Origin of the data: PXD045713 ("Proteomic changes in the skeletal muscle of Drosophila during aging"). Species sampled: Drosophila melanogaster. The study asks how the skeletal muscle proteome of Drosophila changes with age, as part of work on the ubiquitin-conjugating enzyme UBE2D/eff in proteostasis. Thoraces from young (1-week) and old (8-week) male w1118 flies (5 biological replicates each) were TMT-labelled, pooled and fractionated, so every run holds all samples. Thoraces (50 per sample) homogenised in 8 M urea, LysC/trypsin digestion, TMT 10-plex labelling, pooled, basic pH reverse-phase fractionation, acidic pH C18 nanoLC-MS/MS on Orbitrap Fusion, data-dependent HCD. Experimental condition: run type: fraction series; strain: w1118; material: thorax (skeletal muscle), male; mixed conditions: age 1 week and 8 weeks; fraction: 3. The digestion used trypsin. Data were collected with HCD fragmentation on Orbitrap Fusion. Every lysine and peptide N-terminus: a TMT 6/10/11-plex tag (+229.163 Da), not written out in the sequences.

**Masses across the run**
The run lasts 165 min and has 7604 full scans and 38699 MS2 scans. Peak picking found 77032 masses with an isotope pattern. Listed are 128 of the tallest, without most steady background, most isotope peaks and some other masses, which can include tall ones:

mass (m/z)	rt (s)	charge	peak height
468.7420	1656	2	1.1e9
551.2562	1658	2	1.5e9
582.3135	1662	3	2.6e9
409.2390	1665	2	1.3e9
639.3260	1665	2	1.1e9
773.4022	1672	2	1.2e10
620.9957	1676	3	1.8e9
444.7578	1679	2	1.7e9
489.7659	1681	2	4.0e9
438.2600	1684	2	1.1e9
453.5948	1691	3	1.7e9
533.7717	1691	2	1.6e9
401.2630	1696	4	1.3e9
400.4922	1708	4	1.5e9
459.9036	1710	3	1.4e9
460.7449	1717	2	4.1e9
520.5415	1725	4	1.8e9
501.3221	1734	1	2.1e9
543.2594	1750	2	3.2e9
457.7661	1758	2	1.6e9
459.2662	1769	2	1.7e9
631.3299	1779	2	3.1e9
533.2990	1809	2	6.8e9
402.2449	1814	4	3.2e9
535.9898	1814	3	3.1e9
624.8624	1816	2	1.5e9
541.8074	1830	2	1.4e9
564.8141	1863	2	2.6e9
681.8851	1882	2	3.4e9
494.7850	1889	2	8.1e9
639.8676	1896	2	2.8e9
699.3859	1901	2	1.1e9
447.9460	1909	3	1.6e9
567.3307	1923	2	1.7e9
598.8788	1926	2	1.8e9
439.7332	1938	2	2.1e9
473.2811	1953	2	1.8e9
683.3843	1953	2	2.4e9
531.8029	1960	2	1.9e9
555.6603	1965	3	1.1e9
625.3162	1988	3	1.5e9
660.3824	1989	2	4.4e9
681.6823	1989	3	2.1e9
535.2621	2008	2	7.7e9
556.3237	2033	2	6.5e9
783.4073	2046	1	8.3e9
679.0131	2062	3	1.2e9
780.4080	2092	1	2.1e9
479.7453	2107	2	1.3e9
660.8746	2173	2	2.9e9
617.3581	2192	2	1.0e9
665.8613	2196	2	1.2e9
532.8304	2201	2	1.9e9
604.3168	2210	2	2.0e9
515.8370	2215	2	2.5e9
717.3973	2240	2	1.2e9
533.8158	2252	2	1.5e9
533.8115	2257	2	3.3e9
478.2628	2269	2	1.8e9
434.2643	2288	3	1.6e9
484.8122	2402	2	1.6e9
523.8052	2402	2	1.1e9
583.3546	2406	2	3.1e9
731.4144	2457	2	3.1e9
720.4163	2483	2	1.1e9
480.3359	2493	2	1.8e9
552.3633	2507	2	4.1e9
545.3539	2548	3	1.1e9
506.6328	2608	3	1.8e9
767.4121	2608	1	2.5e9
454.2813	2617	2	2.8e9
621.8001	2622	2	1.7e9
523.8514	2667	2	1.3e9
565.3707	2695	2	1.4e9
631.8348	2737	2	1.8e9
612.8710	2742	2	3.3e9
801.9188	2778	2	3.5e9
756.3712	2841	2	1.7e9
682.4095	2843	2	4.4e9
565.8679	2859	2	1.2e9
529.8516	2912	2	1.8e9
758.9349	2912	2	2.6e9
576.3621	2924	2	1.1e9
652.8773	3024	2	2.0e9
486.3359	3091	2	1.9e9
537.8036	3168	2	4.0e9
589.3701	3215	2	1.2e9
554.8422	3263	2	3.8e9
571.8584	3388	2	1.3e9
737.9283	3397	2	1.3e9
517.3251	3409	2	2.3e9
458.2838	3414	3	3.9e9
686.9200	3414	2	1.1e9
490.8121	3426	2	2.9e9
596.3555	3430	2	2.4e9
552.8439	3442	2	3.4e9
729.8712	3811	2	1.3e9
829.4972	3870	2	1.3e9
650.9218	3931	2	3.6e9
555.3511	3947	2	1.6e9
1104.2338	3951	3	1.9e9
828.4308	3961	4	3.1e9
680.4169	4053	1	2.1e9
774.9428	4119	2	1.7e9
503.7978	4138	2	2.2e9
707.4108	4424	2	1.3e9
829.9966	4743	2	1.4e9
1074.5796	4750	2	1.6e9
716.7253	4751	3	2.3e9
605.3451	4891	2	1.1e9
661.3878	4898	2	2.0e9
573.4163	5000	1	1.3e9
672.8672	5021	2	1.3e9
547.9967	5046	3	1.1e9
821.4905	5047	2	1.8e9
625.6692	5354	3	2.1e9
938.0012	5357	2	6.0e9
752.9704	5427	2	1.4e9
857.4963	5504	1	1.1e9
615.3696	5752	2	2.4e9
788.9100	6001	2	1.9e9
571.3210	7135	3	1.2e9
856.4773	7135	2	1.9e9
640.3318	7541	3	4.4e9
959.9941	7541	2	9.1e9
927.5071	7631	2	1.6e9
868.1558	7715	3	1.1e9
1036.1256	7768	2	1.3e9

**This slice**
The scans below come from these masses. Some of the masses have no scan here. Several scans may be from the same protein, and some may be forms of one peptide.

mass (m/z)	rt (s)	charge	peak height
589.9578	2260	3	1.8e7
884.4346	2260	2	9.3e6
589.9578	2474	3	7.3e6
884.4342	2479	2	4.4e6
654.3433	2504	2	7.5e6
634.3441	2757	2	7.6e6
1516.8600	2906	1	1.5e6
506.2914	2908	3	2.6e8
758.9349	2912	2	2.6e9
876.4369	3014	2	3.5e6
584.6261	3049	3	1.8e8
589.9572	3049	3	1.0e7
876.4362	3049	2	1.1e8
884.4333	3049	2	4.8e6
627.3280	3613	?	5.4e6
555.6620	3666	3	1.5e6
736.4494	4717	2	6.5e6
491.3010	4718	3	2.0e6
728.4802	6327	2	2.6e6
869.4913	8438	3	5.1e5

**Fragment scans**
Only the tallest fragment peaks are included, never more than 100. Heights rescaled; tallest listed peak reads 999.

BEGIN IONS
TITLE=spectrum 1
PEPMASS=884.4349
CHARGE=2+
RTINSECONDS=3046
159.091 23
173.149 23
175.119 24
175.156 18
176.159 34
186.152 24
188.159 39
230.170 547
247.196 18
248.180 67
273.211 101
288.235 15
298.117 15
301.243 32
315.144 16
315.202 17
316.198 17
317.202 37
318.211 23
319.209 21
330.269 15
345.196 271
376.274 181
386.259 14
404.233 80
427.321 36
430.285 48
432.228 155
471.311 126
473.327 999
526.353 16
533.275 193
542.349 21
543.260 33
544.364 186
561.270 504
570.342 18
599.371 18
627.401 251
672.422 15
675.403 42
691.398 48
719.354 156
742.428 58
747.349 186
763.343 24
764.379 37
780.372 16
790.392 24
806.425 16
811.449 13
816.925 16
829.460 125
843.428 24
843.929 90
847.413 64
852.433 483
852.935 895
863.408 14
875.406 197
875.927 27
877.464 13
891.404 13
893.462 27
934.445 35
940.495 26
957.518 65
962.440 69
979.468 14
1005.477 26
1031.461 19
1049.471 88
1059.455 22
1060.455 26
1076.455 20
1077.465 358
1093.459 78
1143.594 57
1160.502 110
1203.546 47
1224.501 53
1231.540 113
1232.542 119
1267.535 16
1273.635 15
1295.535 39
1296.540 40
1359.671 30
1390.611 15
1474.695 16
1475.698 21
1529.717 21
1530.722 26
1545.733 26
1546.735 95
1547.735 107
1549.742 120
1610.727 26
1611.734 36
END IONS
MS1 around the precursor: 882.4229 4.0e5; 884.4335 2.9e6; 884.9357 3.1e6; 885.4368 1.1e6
Likeliest peptide: DSEWQSDM(ox)APK (99%)
Fragment assignments: Imm-W = 159.091, intact tag = 230.170, int(WQ) = 315.144, a1+ = 317.202, b1+ = 345.196, y1+ = 376.274, a2+ = 404.233, b2+ = 432.228, y2+ = 473.327, y3-H2O+ = 526.353, a3+ = 533.275, b3-H2O+ = 543.260, y3+ = 544.364, b3+ = 561.270, y4-CH4SO+ = 627.401, y4+ = 691.398, a4+ = 719.354, y5-CH4SO+ = 742.428, b4+ = 747.349, y5+ = 806.425, y6-CH4SO+ = 829.460, a5+ = 847.413, p-CH4SO++ = 852.433, p-CH4SO++ 13C = 852.935, b5+ = 875.406, y6+ = 893.462, a6+ = 934.445, y7-CH4SO+ = 957.518, b6+ = 962.440, a7+ = 1049.471, b7-H2O+ = 1059.455, b7-H2O+ 13C = 1060.455, b7+ = 1077.465, y8-CH4SO+ = 1143.594, b8-CH4SO+ = 1160.502, b8+ = 1224.501, b9-CH4SO+ = 1231.540, b9-CH4SO+ 13C = 1232.542, a9+ = 1267.535, b9+ = 1295.535, b9+ 13C = 1296.540, y10-CH4SO+ = 1359.671

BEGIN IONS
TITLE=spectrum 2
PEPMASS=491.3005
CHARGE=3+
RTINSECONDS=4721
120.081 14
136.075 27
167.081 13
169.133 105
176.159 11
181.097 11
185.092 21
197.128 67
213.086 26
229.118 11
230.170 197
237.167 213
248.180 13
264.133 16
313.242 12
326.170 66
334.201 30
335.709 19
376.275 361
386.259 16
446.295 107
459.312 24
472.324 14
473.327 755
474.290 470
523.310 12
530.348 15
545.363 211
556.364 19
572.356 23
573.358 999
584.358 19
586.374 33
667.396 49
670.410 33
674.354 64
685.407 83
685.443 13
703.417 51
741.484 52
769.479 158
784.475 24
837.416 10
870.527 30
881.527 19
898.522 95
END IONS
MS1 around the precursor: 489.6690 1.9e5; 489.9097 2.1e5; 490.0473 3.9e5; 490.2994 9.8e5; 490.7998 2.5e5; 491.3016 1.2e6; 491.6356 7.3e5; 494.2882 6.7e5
Likeliest peptide: PFVPVETPK (99%)
Fragment assignments: Imm-F = 120.081, int(VP-CO) = 169.133, int(VP) = 197.128, int(VE) = 229.118, intact tag = 230.170, y2++ = 237.167, int(PVE) = 326.170, y1+ = 376.275, a2+ = 446.295, y2+ = 473.327, b2+ = 474.290, a3+ = 545.363, y3-H2O+ = 556.364, b3+ = 573.358, b4+ = 670.410, y4-H2O+ = 685.407, y4+ = 703.417, a5+ = 741.484, b5+ = 769.479, y5-H2O+ = 784.475, a6+ = 870.527, y6-H2O+ = 881.527, b6+ = 898.522

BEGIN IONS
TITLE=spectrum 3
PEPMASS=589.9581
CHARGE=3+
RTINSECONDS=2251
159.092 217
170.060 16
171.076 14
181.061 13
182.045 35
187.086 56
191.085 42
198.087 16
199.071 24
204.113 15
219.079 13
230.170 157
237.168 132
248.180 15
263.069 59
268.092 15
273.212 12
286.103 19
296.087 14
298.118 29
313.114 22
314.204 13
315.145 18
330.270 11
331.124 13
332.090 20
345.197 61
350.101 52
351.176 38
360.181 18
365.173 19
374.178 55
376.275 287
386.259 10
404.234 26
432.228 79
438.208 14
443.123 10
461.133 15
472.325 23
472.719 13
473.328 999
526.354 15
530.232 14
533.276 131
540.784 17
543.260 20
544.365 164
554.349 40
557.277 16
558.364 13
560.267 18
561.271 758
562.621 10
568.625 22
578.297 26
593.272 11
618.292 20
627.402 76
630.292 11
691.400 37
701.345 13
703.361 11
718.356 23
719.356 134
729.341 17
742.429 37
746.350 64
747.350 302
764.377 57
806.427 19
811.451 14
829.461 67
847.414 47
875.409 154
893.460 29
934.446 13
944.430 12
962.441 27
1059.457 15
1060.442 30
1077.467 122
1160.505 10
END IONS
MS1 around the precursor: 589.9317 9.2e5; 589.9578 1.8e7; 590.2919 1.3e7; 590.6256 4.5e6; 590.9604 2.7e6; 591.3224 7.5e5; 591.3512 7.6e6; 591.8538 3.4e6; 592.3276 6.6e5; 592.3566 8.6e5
Same neutral mass as scan 1, at another charge, but 13 min earlier. The peaks in common include that scan's b6+, b7+, y1+, y2+, y3+, y4+, y5+ and y6+.
Likeliest peptide: DSEWQSDM(ox)APK (99%)
Fragment assignments: Imm-W = 159.092, int(M(ox)A-CO) = 191.085, int(M(ox)A) = 219.079, intact tag = 230.170, y2++ = 237.168, int(DM(ox)) = 263.069, int(QSD-H2O) = 313.114, int(WQ) = 315.145, int(QSD) = 331.124, int(SDM(ox)-H2O) = 332.090, b1+ = 345.197, int(SDM(ox)) = 350.101, y1+ = 376.275, a2+ = 404.234, b2+ = 432.228, y2+ = 473.328, y3-H2O+ = 526.354, a3+ = 533.276, b3-H2O+ = 543.260, y3+ = 544.365, b3+ = 561.271, p-CH4SO+++ = 568.625, y4-CH4SO+ = 627.402, y4+ = 691.400, a4+ = 719.356, b4-H2O+ = 729.341, y5-CH4SO+ = 742.429, b4+ = 747.350, y5+ = 806.427, y6-CH4SO+ = 829.461, a5+ = 847.414, b5+ = 875.409, y6+ = 893.460, a6+ = 934.446, b6-H2O+ = 944.430, b6+ = 962.441, b7-H2O+ = 1059.457, b7-NH3+ = 1060.442, b7+ = 1077.467, b8-CH4SO+ = 1160.505

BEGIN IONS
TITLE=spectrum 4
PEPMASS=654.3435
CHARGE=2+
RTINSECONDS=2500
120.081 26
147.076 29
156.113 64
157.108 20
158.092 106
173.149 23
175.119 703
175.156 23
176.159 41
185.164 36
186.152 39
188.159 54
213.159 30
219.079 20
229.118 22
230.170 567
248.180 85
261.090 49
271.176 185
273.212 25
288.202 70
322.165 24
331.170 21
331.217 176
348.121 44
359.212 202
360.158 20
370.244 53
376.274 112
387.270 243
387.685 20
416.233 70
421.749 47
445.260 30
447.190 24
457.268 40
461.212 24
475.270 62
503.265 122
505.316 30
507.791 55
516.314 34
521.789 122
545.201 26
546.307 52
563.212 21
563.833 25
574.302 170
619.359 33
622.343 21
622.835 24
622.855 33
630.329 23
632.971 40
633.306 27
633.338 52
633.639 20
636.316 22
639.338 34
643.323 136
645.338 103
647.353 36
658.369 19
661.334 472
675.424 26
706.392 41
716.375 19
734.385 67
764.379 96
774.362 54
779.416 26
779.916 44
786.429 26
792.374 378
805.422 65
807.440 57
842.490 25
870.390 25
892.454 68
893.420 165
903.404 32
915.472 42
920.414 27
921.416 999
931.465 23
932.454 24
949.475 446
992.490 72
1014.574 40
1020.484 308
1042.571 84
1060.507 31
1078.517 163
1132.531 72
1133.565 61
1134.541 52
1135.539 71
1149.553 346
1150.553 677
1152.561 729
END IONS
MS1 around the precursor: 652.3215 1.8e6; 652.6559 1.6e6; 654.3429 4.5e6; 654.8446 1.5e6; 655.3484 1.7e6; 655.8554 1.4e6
Likeliest peptide: EGSASMEVLR (99%)
Fragment assignments: y1-H2O+ = 157.108, y1-NH3+ = 158.092, y1+ = 175.119, int(VL-CO) = 185.164, int(VL) = 213.159, int(SM) = 219.079, int(EV) = 229.118, intact tag = 230.170, int(ME) = 261.090, y2-NH3+ = 271.176, y2+ = 288.202, a1+ = 331.217, int(SME) = 348.121, b1+ = 359.212, int(MEV) = 360.158, y3-NH3+ = 370.244, y3+ = 387.270, b2+ = 416.233, int(SMEV) = 447.190, a3+ = 475.270, b3+ = 503.265, y4+ = 516.314, a4+ = 546.307, b4+ = 574.302, y5-NH3+ = 630.329, a5+ = 633.338, b5-H2O+ = 643.323, p-H2O++ = 645.338, y5+ = 647.353, b5+ = 661.334, y6-H2O+ = 716.375, y6+ = 734.385, a6+ = 764.379, b6-H2O+ = 774.362, b6+ = 792.374, y7+ = 805.422, y8+ = 892.454, a7+ = 893.420, b7-H2O+ = 903.404, b7+ = 921.416, y9-H2O+ = 931.465, y9-NH3+ = 932.454, y9+ = 949.475, a8+ = 992.490, b8+ = 1020.484, b9+ = 1133.565

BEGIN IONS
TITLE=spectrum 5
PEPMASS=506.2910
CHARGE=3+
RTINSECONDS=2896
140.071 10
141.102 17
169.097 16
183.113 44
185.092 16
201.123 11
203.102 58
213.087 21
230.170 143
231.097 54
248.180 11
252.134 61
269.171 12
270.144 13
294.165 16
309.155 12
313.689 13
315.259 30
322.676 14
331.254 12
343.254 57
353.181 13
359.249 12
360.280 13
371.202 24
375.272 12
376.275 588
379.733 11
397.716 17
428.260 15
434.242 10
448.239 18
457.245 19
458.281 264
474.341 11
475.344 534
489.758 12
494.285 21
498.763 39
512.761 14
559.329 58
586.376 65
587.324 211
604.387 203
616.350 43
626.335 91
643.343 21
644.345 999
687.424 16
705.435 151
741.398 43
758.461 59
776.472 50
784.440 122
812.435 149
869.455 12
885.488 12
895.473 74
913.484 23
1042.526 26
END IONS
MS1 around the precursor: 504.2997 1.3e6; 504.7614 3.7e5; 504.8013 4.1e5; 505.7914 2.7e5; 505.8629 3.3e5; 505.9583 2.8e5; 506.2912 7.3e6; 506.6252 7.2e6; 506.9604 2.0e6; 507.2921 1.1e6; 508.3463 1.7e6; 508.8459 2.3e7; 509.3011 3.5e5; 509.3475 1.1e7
Likeliest peptide: LDEGPATEVK (99%)
Fragment assignments: int(PA-CO) = 141.102, int(PA) = 169.097, int(TE-CO) = 203.102, int(TE-H2O) = 213.087, intact tag = 230.170, int(TE) = 231.097, int(PAT-H2O) = 252.134, int(PAT) = 270.144, a1+ = 315.259, b1+ = 343.254, y1-NH3+ = 359.249, y1+ = 376.275, y5-H2O++ = 379.733, y6-H2O++ = 428.260, b2+ = 458.281, y2+ = 475.344, a3+ = 559.329, y3-H2O+ = 586.376, b3+ = 587.324, y3+ = 604.387, a4+ = 616.350, b4-H2O+ = 626.335, b4+ = 644.345, y4-H2O+ = 687.424, y4+ = 705.435, b5+ = 741.398, y5-H2O+ = 758.461, y5+ = 776.472, a6+ = 784.440, b6+ = 812.435, a7+ = 885.488, b7-H2O+ = 895.473, b7+ = 913.484, b8+ = 1042.526

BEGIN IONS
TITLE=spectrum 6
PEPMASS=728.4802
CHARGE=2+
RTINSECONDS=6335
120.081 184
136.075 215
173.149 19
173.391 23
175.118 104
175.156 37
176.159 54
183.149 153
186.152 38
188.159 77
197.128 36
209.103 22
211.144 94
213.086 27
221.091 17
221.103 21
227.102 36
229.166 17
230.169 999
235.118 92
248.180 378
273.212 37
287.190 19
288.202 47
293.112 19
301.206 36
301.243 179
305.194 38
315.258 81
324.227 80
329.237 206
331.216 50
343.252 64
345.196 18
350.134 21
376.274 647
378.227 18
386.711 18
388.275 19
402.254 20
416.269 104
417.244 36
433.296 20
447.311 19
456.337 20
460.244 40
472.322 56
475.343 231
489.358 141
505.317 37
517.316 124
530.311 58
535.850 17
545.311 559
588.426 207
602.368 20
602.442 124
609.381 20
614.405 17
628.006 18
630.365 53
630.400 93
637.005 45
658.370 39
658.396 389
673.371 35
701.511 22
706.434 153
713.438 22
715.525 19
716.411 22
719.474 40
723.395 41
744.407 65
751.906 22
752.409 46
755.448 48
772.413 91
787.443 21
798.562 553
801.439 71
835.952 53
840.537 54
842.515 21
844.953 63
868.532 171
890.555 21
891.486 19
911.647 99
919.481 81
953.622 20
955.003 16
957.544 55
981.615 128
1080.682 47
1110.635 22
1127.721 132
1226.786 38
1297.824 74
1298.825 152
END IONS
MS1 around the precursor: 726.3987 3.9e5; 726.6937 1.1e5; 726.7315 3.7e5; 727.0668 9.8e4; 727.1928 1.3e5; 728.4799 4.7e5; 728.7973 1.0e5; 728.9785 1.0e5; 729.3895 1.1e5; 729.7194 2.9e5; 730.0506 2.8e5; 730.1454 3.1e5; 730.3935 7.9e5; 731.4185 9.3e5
Likeliest peptide: VSELPIIVK (99%)
Fragment assignments: int(LP-CO) = 183.149, int(LP) = 211.144, intact tag = 230.169, a1+ = 301.243, int(LPI) = 324.227, b1+ = 329.237, y1+ = 376.274, a2+ = 388.275, b2+ = 416.269, y2+ = 475.343, a3+ = 517.316, b3+ = 545.311, y3+ = 588.426, a4+ = 630.400, b4+ = 658.396, y4+ = 701.511, p-H2O++ = 719.474, b5+ = 755.448, y5+ = 798.562, a6+ = 840.537, b6+ = 868.532, y6+ = 911.647, a7+ = 953.622, b7+ = 981.615, b8+ = 1080.682, y8+ = 1127.721

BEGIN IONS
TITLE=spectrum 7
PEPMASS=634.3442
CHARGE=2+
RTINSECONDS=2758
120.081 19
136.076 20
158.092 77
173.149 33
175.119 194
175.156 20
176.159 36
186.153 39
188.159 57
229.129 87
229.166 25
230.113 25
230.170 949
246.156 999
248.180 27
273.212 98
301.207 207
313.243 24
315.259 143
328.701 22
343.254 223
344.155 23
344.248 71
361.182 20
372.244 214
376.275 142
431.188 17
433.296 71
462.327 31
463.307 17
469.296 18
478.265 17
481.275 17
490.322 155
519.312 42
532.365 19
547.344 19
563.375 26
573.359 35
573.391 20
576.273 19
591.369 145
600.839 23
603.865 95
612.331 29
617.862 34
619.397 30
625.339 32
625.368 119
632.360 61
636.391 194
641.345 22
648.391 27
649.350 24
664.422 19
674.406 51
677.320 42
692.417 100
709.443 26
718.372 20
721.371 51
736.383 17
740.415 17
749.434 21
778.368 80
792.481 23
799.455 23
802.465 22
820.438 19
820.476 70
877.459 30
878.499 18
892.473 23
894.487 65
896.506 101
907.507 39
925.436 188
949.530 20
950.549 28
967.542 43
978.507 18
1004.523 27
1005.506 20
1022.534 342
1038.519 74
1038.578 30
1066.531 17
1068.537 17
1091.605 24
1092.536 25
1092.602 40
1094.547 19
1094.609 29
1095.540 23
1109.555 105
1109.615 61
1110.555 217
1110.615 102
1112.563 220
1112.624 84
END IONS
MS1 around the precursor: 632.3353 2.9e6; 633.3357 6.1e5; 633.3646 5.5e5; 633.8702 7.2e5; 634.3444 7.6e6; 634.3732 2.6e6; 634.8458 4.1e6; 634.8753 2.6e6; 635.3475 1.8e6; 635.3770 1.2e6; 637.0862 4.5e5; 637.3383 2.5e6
Likeliest peptide: LFTTQSDAR (99%)
Fragment assignments: Imm-F = 120.081, y1-NH3+ = 158.092, y1+ = 175.119, y2-NH3+ = 229.129, int(TQ) = 230.113, intact tag = 230.170, y2+ = 246.156, a1+ = 315.259, b1+ = 343.254, y3-NH3+ = 344.155, y3+ = 361.182, y4-NH3+ = 431.188, a2+ = 462.327, b2+ = 490.322, a3+ = 563.375, b3-H2O+ = 573.359, y5+ = 576.273, b3+ = 591.369, p-H2O++ = 625.339, a4+ = 664.422, b4-H2O+ = 674.406, y6+ = 677.320, b4+ = 692.417, y7+ = 778.368, a5+ = 792.481, b5-H2O+ = 802.465, b5+ = 820.476, b6+ = 907.507, y8+ = 925.436, b7-H2O+ = 1004.523, b7-NH3+ = 1005.506, b7+ = 1022.534

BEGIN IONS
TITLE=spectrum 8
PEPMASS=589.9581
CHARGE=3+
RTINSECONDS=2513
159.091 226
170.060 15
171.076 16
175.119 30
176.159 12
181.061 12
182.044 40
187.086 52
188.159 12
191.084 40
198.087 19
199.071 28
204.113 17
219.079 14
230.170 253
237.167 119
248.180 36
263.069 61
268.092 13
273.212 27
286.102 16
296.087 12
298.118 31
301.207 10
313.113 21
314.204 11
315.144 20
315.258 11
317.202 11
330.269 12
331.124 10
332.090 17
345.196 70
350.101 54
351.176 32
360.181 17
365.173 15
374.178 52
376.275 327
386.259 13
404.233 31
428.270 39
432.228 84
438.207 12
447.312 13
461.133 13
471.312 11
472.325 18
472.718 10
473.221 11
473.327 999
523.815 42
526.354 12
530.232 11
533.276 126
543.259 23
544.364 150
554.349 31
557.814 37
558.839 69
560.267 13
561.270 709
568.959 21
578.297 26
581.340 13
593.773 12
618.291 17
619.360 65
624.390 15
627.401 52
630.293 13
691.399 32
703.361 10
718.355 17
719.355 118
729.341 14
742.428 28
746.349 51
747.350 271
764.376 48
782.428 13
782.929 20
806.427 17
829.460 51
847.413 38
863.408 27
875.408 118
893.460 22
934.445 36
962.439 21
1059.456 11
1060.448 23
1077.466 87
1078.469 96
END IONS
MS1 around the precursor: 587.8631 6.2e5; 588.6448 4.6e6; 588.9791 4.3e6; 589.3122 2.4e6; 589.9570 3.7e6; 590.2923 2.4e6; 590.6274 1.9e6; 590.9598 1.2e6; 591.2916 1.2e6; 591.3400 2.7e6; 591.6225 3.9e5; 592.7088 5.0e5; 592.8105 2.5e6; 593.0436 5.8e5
The same precursor as scan 3, but 4 min later. Recurring here: scan 3's b7+, y1+, y2+, y2++, y3+, y4+, y5+ and y6+.
Likeliest peptide: DSEWQSDM(ox)APK (99%)
Fragment assignments: Imm-W = 159.091, int(M(ox)A-CO) = 191.084, int(M(ox)A) = 219.079, intact tag = 230.170, y2++ = 237.167, int(DM(ox)) = 263.069, int(QSD-H2O) = 313.113, int(WQ) = 315.144, a1+ = 317.202, int(QSD) = 331.124, int(SDM(ox)-H2O) = 332.090, b1+ = 345.196, int(SDM(ox)) = 350.101, y1+ = 376.275, a2+ = 404.233, b2+ = 432.228, y2+ = 473.327, y3-H2O+ = 526.354, a3+ = 533.276, b3-H2O+ = 543.259, y3+ = 544.364, b3+ = 561.270, y4-CH4SO+ = 627.401, y4+ = 691.399, a4+ = 719.355, b4-H2O+ = 729.341, y5-CH4SO+ = 742.428, b4+ = 747.350, y5+ = 806.427, y6-CH4SO+ = 829.460, a5+ = 847.413, b5+ = 875.408, y6+ = 893.460, a6+ = 934.445, b6+ = 962.439, b7-H2O+ = 1059.456, b7-NH3+ = 1060.448, b7+ = 1077.466, b7+ 13C = 1078.469

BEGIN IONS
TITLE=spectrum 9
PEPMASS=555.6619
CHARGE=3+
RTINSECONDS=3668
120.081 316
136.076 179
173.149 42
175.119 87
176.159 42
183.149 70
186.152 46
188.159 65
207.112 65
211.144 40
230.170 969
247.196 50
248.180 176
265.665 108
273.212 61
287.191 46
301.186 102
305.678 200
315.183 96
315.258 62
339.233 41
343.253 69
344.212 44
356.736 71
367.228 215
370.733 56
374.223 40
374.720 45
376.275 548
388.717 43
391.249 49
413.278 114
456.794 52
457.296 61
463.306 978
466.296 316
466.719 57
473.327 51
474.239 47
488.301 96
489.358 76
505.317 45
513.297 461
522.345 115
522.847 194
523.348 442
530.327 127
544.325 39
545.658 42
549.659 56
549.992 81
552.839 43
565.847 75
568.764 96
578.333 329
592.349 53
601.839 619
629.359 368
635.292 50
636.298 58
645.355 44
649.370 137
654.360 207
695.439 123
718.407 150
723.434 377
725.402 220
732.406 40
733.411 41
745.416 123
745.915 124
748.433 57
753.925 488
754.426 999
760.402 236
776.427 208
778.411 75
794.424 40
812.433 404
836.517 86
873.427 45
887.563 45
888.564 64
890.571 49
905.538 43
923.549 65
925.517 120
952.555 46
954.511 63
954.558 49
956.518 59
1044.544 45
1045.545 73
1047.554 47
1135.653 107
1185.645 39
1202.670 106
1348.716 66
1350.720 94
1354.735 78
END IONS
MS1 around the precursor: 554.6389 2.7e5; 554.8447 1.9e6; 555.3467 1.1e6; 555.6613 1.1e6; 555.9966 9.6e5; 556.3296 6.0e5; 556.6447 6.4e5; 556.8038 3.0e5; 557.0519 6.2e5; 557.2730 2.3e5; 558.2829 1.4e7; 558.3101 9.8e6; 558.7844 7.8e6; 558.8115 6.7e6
Likeliest peptide: GSRPLLSFDSK (99%)
Fragment assignments: Imm-F = 120.081, intact tag = 230.170, b3++ = 265.665, b1+ = 287.191, b4-NH3++ = 305.678, b5++ = 370.733, b2+ = 374.223, y1+ = 376.275, y2+ = 463.306, b3-NH3+ = 513.297, b3+ = 530.327, b8++ = 544.325, p-H2O+++ = 549.659, p-H2O+++ 13C = 549.992, y3+ = 578.333, b9++ = 601.839, b10++ = 645.355, b5-NH3+ = 723.434, y4+ = 725.402, y5-H2O+ = 794.424, y5+ = 812.433, b6-NH3+ = 836.517, b7-NH3+ = 923.549, y6+ = 925.517, y8+ = 1135.653, b9-NH3+ = 1185.645, b9+ = 1202.670

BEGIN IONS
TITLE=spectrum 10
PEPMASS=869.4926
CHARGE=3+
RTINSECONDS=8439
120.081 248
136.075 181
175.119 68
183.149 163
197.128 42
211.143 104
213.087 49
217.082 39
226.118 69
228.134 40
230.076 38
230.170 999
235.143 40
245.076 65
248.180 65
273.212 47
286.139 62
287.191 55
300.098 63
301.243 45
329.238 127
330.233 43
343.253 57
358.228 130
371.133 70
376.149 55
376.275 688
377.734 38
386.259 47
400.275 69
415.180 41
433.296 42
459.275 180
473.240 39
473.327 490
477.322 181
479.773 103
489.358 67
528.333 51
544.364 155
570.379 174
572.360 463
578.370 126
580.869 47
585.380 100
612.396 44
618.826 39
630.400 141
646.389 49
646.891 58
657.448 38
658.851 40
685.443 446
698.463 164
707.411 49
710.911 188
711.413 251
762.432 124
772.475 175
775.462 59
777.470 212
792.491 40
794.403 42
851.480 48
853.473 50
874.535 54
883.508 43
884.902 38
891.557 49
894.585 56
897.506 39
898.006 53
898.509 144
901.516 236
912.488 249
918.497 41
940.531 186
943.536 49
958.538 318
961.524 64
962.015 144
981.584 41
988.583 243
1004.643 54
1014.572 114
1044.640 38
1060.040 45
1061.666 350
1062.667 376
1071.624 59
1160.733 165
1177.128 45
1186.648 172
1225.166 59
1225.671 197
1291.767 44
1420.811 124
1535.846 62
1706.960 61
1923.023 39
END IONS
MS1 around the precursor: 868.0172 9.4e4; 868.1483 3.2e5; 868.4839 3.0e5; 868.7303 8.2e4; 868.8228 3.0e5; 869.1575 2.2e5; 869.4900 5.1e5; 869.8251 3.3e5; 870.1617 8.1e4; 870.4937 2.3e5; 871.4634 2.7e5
Likeliest peptide: GATLLSEGIDEMVGIVYRPK (99%)
Fragment assignments: Imm-Y = 136.075, int(SE) = 217.082, intact tag = 230.170, int(DE) = 245.076, int(GID) = 286.139, b1+ = 287.191, a2+ = 330.233, b2+ = 358.228, y1+ = 376.275, int(EGID) = 415.180, b3+ = 459.275, y2+ = 473.327, a4+ = 544.364, b4+ = 572.360, y8++ = 580.869, y3-NH3+ = 612.396, y9++ = 646.389, y9++ 13C = 646.891, a5+ = 657.448, b5+ = 685.443, y10++ = 710.911, y10++ 13C = 711.413, b6+ = 772.475, y4-NH3+ = 775.462, y4+ = 792.491, y13++ = 853.473, y5-NH3+ = 874.535, b7-H2O+ = 883.508, y5+ = 891.557, b7+ = 901.516, b8-H2O+ = 940.531, b8+ = 958.538, y6+ = 1004.643, y7-NH3+ = 1044.640, y7+ = 1061.666, y7+ 13C = 1062.667, b9+ = 1071.624, y8+ = 1160.733, b10+ = 1186.648, y9+ = 1291.767, y10+ = 1420.811, y11+ = 1535.846

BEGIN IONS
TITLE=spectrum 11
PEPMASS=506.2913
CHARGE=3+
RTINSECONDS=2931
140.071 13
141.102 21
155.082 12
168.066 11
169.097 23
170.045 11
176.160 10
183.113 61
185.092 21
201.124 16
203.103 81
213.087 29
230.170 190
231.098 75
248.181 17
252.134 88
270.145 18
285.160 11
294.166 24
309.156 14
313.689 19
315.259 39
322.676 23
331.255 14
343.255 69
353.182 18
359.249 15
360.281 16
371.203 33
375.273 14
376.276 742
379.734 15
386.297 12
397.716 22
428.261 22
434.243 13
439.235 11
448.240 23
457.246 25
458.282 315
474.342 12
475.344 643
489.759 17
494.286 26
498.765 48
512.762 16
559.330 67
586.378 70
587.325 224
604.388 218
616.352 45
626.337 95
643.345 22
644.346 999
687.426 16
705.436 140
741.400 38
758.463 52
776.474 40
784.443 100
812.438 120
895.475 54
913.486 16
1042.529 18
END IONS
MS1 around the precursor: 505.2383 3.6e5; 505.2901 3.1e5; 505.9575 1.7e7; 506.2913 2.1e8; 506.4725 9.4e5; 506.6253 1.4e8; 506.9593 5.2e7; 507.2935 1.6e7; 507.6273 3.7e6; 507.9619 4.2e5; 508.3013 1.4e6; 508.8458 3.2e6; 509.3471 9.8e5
The same precursor as scan 5. The peaks in common include that scan's b6+, b7+, b8+, y1+, y2+, y3+, y4+ and y5+.
Likeliest peptide: LDEGPATEVK (99%)
Fragment assignments: int(PA-CO) = 141.102, int(GP) = 155.082, int(PA) = 169.097, int(TE-CO) = 203.103, int(TE-H2O) = 213.087, intact tag = 230.170, int(TE) = 231.098, int(PAT-H2O) = 252.134, int(PAT) = 270.145, a1+ = 315.259, b1+ = 343.255, y1-NH3+ = 359.249, y1+ = 376.276, y5-H2O++ = 379.734, y6-H2O++ = 428.261, b2+ = 458.282, y2+ = 475.344, a3+ = 559.330, y3-H2O+ = 586.378, b3+ = 587.325, y3+ = 604.388, a4+ = 616.352, b4-H2O+ = 626.337, b4+ = 644.346, y4-H2O+ = 687.426, y4+ = 705.436, b5+ = 741.400, y5-H2O+ = 758.463, y5+ = 776.474, a6+ = 784.443, b6+ = 812.438, b7-H2O+ = 895.475, b7+ = 913.486, b8+ = 1042.529

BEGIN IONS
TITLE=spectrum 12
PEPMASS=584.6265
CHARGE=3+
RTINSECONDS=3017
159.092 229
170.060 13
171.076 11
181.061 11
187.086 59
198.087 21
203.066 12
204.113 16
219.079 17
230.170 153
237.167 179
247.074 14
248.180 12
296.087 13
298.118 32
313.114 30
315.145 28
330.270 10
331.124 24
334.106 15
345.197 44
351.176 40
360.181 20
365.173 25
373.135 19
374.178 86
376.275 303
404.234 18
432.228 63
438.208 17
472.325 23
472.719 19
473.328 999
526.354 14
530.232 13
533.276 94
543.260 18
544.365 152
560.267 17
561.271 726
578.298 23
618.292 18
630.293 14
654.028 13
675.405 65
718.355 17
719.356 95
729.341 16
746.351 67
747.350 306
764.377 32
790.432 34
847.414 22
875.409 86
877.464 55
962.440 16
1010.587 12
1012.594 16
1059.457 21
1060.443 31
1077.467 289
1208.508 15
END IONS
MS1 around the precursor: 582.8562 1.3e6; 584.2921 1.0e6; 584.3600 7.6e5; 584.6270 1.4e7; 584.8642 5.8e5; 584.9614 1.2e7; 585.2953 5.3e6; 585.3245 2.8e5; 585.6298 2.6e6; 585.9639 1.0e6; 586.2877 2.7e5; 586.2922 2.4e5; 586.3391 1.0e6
Against scan 3, this peptide measures about 15.99 Da lighter. The peaks in common include scan 3's b4+, b5+, b6+, b7+, y1+, y2+, y2++ and y3+. Shifted by that mass: scan 3's y4+ to 675.405, y5+ to 790.432, y6+ to 877.464.
Likeliest peptide: DSEWQSDMAPK (99%)
Fragment assignments: Imm-W = 159.092, int(SD) = 203.066, int(DM-CO) = 219.079, intact tag = 230.170, y2++ = 237.167, int(DM) = 247.074, int(QSD-H2O) = 313.114, int(WQ) = 315.145, int(QSD) = 331.124, int(SDM) = 334.106, b1+ = 345.197, y1+ = 376.275, a2+ = 404.234, b2+ = 432.228, y2+ = 473.328, y3-H2O+ = 526.354, a3+ = 533.276, b3-H2O+ = 543.260, y3+ = 544.365, b3+ = 561.271, y4+ = 675.405, a4+ = 719.356, b4-H2O+ = 729.341, b4+ = 747.350, y5+ = 790.432, a5+ = 847.414, b5+ = 875.409, y6+ = 877.464, b6+ = 962.440, b7-H2O+ = 1059.457, b7-NH3+ = 1060.443, b7+ = 1077.467, b8+ = 1208.508

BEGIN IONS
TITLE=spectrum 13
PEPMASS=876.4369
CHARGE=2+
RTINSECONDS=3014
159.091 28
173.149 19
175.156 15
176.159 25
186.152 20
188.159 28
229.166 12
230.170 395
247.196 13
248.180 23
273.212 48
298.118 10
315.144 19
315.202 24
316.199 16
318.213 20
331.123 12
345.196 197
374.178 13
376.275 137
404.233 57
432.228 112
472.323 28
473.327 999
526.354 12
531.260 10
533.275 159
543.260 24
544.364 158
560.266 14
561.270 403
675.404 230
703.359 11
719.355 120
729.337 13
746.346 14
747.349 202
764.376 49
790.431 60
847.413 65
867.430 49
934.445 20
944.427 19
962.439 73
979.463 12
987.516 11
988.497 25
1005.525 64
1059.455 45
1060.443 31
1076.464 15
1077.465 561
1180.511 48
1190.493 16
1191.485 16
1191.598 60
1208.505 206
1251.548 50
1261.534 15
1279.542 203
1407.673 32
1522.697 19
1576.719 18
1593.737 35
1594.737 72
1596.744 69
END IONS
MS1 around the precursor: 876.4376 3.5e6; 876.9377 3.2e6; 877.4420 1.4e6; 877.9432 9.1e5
Same neutral mass as scan 12, at another charge and at about the same time. Shared peaks include scan 12's b6+, b7+, b8+, y1+, y2+, y3+, y4+ and y5+.
Likeliest peptide: DSEWQSDMAPK (99%)
Fragment assignments: Imm-W = 159.091, intact tag = 230.170, int(WQ) = 315.144, int(QSD) = 331.123, b1+ = 345.196, y1+ = 376.275, a2+ = 404.233, b2+ = 432.228, y2+ = 473.327, y3-H2O+ = 526.354, a3+ = 533.275, b3-H2O+ = 543.260, y3+ = 544.364, b3+ = 561.270, y4+ = 675.404, a4+ = 719.355, b4-H2O+ = 729.337, b4+ = 747.349, y5+ = 790.431, p-H2O++ = 867.430, a6+ = 934.445, b6-H2O+ = 944.427, b6+ = 962.439, y7-H2O+ = 987.516, y7-NH3+ = 988.497, y7+ = 1005.525, b7-H2O+ = 1059.455, b7-NH3+ = 1060.443, b7+ = 1077.465, a8+ = 1180.511, b8-H2O+ = 1190.493, b8-NH3+ = 1191.485, y8+ = 1191.598, b8+ = 1208.505, a9+ = 1251.548, b9-H2O+ = 1261.534, b9+ = 1279.542, y10+ = 1407.673

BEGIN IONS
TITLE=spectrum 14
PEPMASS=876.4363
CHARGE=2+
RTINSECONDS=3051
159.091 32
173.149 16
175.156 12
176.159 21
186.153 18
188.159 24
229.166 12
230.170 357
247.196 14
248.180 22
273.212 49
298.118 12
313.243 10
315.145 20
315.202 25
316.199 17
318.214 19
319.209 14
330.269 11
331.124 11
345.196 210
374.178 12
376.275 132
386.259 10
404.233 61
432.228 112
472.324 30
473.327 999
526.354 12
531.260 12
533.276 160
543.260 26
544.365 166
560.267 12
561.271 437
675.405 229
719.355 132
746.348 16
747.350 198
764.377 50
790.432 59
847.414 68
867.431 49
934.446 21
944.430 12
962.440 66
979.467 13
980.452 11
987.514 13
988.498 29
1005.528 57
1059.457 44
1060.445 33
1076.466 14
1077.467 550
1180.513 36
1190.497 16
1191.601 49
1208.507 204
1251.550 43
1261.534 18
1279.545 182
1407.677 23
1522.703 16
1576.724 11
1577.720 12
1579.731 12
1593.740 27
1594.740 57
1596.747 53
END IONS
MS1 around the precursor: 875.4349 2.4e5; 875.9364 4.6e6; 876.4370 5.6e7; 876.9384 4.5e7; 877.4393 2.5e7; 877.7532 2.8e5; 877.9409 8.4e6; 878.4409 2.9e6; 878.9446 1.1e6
Same neutral mass as scan 12, in a different charge state. Shared peaks include that scan's b6+, b7+, b8+, y1+, y2+, y3+, y4+ and y5+.
Likeliest peptide: DSEWQSDMAPK (99%)
Fragment assignments: Imm-W = 159.091, intact tag = 230.170, int(WQ) = 315.145, int(QSD) = 331.124, b1+ = 345.196, y1+ = 376.275, a2+ = 404.233, b2+ = 432.228, y2+ = 473.327, y3-H2O+ = 526.354, a3+ = 533.276, b3-H2O+ = 543.260, y3+ = 544.365, b3+ = 561.271, y4+ = 675.405, a4+ = 719.355, b4+ = 747.350, y5+ = 790.432, p-H2O++ = 867.431, a6+ = 934.446, b6-H2O+ = 944.430, b6+ = 962.440, y7-H2O+ = 987.514, y7-NH3+ = 988.498, y7+ = 1005.528, b7-H2O+ = 1059.457, b7-NH3+ = 1060.445, b7+ = 1077.467, a8+ = 1180.513, b8-H2O+ = 1190.497, y8+ = 1191.601, b8+ = 1208.507, a9+ = 1251.550, b9-H2O+ = 1261.534, b9+ = 1279.545, y10+ = 1407.677

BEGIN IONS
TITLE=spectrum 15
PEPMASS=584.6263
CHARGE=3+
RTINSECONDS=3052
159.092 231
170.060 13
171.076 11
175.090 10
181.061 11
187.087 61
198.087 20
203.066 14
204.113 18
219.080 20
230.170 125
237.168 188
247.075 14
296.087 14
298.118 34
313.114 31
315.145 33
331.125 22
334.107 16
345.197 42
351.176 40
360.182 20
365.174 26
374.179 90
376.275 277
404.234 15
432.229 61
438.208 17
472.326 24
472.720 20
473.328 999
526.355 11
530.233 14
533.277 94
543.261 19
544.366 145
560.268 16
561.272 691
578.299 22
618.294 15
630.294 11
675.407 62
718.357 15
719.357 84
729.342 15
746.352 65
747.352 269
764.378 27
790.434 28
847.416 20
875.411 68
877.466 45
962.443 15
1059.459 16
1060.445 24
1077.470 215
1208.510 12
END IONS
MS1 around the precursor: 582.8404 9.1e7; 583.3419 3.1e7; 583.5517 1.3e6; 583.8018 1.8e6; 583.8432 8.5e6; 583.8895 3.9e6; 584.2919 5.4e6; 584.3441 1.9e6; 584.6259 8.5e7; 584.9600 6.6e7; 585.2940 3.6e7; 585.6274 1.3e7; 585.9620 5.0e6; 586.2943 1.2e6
Same precursor as scan 12. The peaks in common include scan 12's b8+, y1+, y2+, y2++, y3+, y4+, y5+ and y6+.
Likeliest peptide: DSEWQSDMAPK (99%)
Fragment assignments: Imm-W = 159.092, int(SD) = 203.066, int(DM-CO) = 219.080, intact tag = 230.170, y2++ = 237.168, int(DM) = 247.075, int(QSD-H2O) = 313.114, int(WQ) = 315.145, int(QSD) = 331.125, int(SDM) = 334.107, b1+ = 345.197, y1+ = 376.275, a2+ = 404.234, b2+ = 432.229, y2+ = 473.328, y3-H2O+ = 526.355, a3+ = 533.277, b3-H2O+ = 543.261, y3+ = 544.366, b3+ = 561.272, y4+ = 675.407, a4+ = 719.357, b4-H2O+ = 729.342, b4+ = 747.352, y5+ = 790.434, a5+ = 847.416, b5+ = 875.411, y6+ = 877.466, b6+ = 962.443, b7-H2O+ = 1059.459, b7-NH3+ = 1060.445, b7+ = 1077.470, b8+ = 1208.510

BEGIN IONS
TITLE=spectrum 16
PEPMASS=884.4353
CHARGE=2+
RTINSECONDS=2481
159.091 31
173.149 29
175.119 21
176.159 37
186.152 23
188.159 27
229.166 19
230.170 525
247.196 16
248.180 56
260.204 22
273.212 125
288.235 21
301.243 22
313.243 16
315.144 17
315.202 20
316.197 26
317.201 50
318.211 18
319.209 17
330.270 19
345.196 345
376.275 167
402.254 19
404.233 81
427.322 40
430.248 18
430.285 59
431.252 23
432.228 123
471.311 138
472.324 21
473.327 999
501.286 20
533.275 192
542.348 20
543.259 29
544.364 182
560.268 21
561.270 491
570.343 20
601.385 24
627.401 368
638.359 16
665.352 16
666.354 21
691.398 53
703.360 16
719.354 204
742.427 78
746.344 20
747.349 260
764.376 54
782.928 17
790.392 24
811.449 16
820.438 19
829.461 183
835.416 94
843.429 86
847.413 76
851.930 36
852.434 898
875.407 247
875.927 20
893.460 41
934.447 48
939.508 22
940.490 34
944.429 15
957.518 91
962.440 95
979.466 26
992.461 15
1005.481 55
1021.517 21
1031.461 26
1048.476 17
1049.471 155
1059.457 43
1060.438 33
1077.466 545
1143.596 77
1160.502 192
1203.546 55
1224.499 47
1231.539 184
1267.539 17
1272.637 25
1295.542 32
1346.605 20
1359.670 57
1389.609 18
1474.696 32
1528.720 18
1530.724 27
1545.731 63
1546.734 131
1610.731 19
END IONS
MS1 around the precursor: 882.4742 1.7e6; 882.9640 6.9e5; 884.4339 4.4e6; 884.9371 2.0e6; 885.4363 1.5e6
Same precursor as scan 1, but 9 min earlier. Recurring here: scan 1's b7+, b8+, b9+, y1+, y2+, y3+, y4+ and y6+.
Likeliest peptide: DSEWQSDM(ox)APK (99%)
Fragment assignments: Imm-W = 159.091, intact tag = 230.170, int(WQ) = 315.144, a1+ = 317.201, b1+ = 345.196, y1+ = 376.275, a2+ = 404.233, b2+ = 432.228, y2+ = 473.327, a3+ = 533.275, b3-H2O+ = 543.259, y3+ = 544.364, b3+ = 561.270, y4-CH4SO+ = 627.401, y4+ = 691.398, a4+ = 719.354, y5-CH4SO+ = 742.427, b4+ = 747.349, y6-CH4SO+ = 829.461, a5+ = 847.413, p-CH4SO++ = 852.434, b5+ = 875.407, p-NH3++ = 875.927, y6+ = 893.460, a6+ = 934.447, b6-H2O+ = 944.429, y7-CH4SO+ = 957.518, b6+ = 962.440, y7+ = 1021.517, a7+ = 1049.471, b7-H2O+ = 1059.457, b7-NH3+ = 1060.438, b7+ = 1077.466, y8-CH4SO+ = 1143.596, b8-CH4SO+ = 1160.502, b8+ = 1224.499, b9-CH4SO+ = 1231.539, a9+ = 1267.539, y9-CH4SO+ = 1272.637, b9+ = 1295.542, y10-CH4SO+ = 1359.670

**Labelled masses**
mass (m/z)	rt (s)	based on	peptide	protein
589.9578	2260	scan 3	DSEWQSDM(ox)APK	Mlp60A
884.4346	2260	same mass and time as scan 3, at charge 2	DSEWQSDM(ox)APK	Mlp60A
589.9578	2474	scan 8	DSEWQSDM(ox)APK	Mlp60A
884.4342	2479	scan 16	DSEWQSDM(ox)APK	Mlp60A
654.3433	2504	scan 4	EGSASMEVLR	Brr2
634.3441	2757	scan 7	LFTTQSDAR	Brr2
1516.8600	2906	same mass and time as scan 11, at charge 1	LDEGPATEVK	Pdha1
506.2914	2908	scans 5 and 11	LDEGPATEVK	Pdha1
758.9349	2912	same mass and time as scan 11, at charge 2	LDEGPATEVK	Pdha1
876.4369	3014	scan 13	DSEWQSDMAPK	Mlp60A
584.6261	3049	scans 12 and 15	DSEWQSDMAPK	Mlp60A
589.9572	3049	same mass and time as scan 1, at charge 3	DSEWQSDM(ox)APK	Mlp60A
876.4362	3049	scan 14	DSEWQSDMAPK	Mlp60A
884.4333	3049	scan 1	DSEWQSDM(ox)APK	Mlp60A
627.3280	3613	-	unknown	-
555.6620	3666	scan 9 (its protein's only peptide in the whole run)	GSRPLLSFDSK	CG11583 (rests on one peptide)
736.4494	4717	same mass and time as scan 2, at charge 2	PFVPVETPK	Mlp60A
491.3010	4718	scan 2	PFVPVETPK	Mlp60A
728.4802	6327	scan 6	VSELPIIVK	Pdha1
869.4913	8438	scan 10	GATLLSEGIDEMVGIVYRPK	Brr2

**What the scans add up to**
- Scans 1, 2, 3, 8, 12, 13, 14, 15 and 16: 2 peptides of Muscle LIM protein 60A (Mlp60A, B7YZP9). These scans cover residues 2-10 and 186-196 of its 486 residues.
- Scans 4, 7 and 10: 3 peptides of U5 small nuclear ribonucleoprotein 200 kDa helicase (Brr2, Q9VUV9). These scans cover residues 86-105, 754-763 and 1367-1375 of its 2142 residues.
- Scans 5, 6 and 11: 2 peptides of Pyruvate dehydrogenase E1 component subunit alpha (Pdha1, Q7KVX1). These scans cover residues 8-16 and 94-103 of its 443 residues.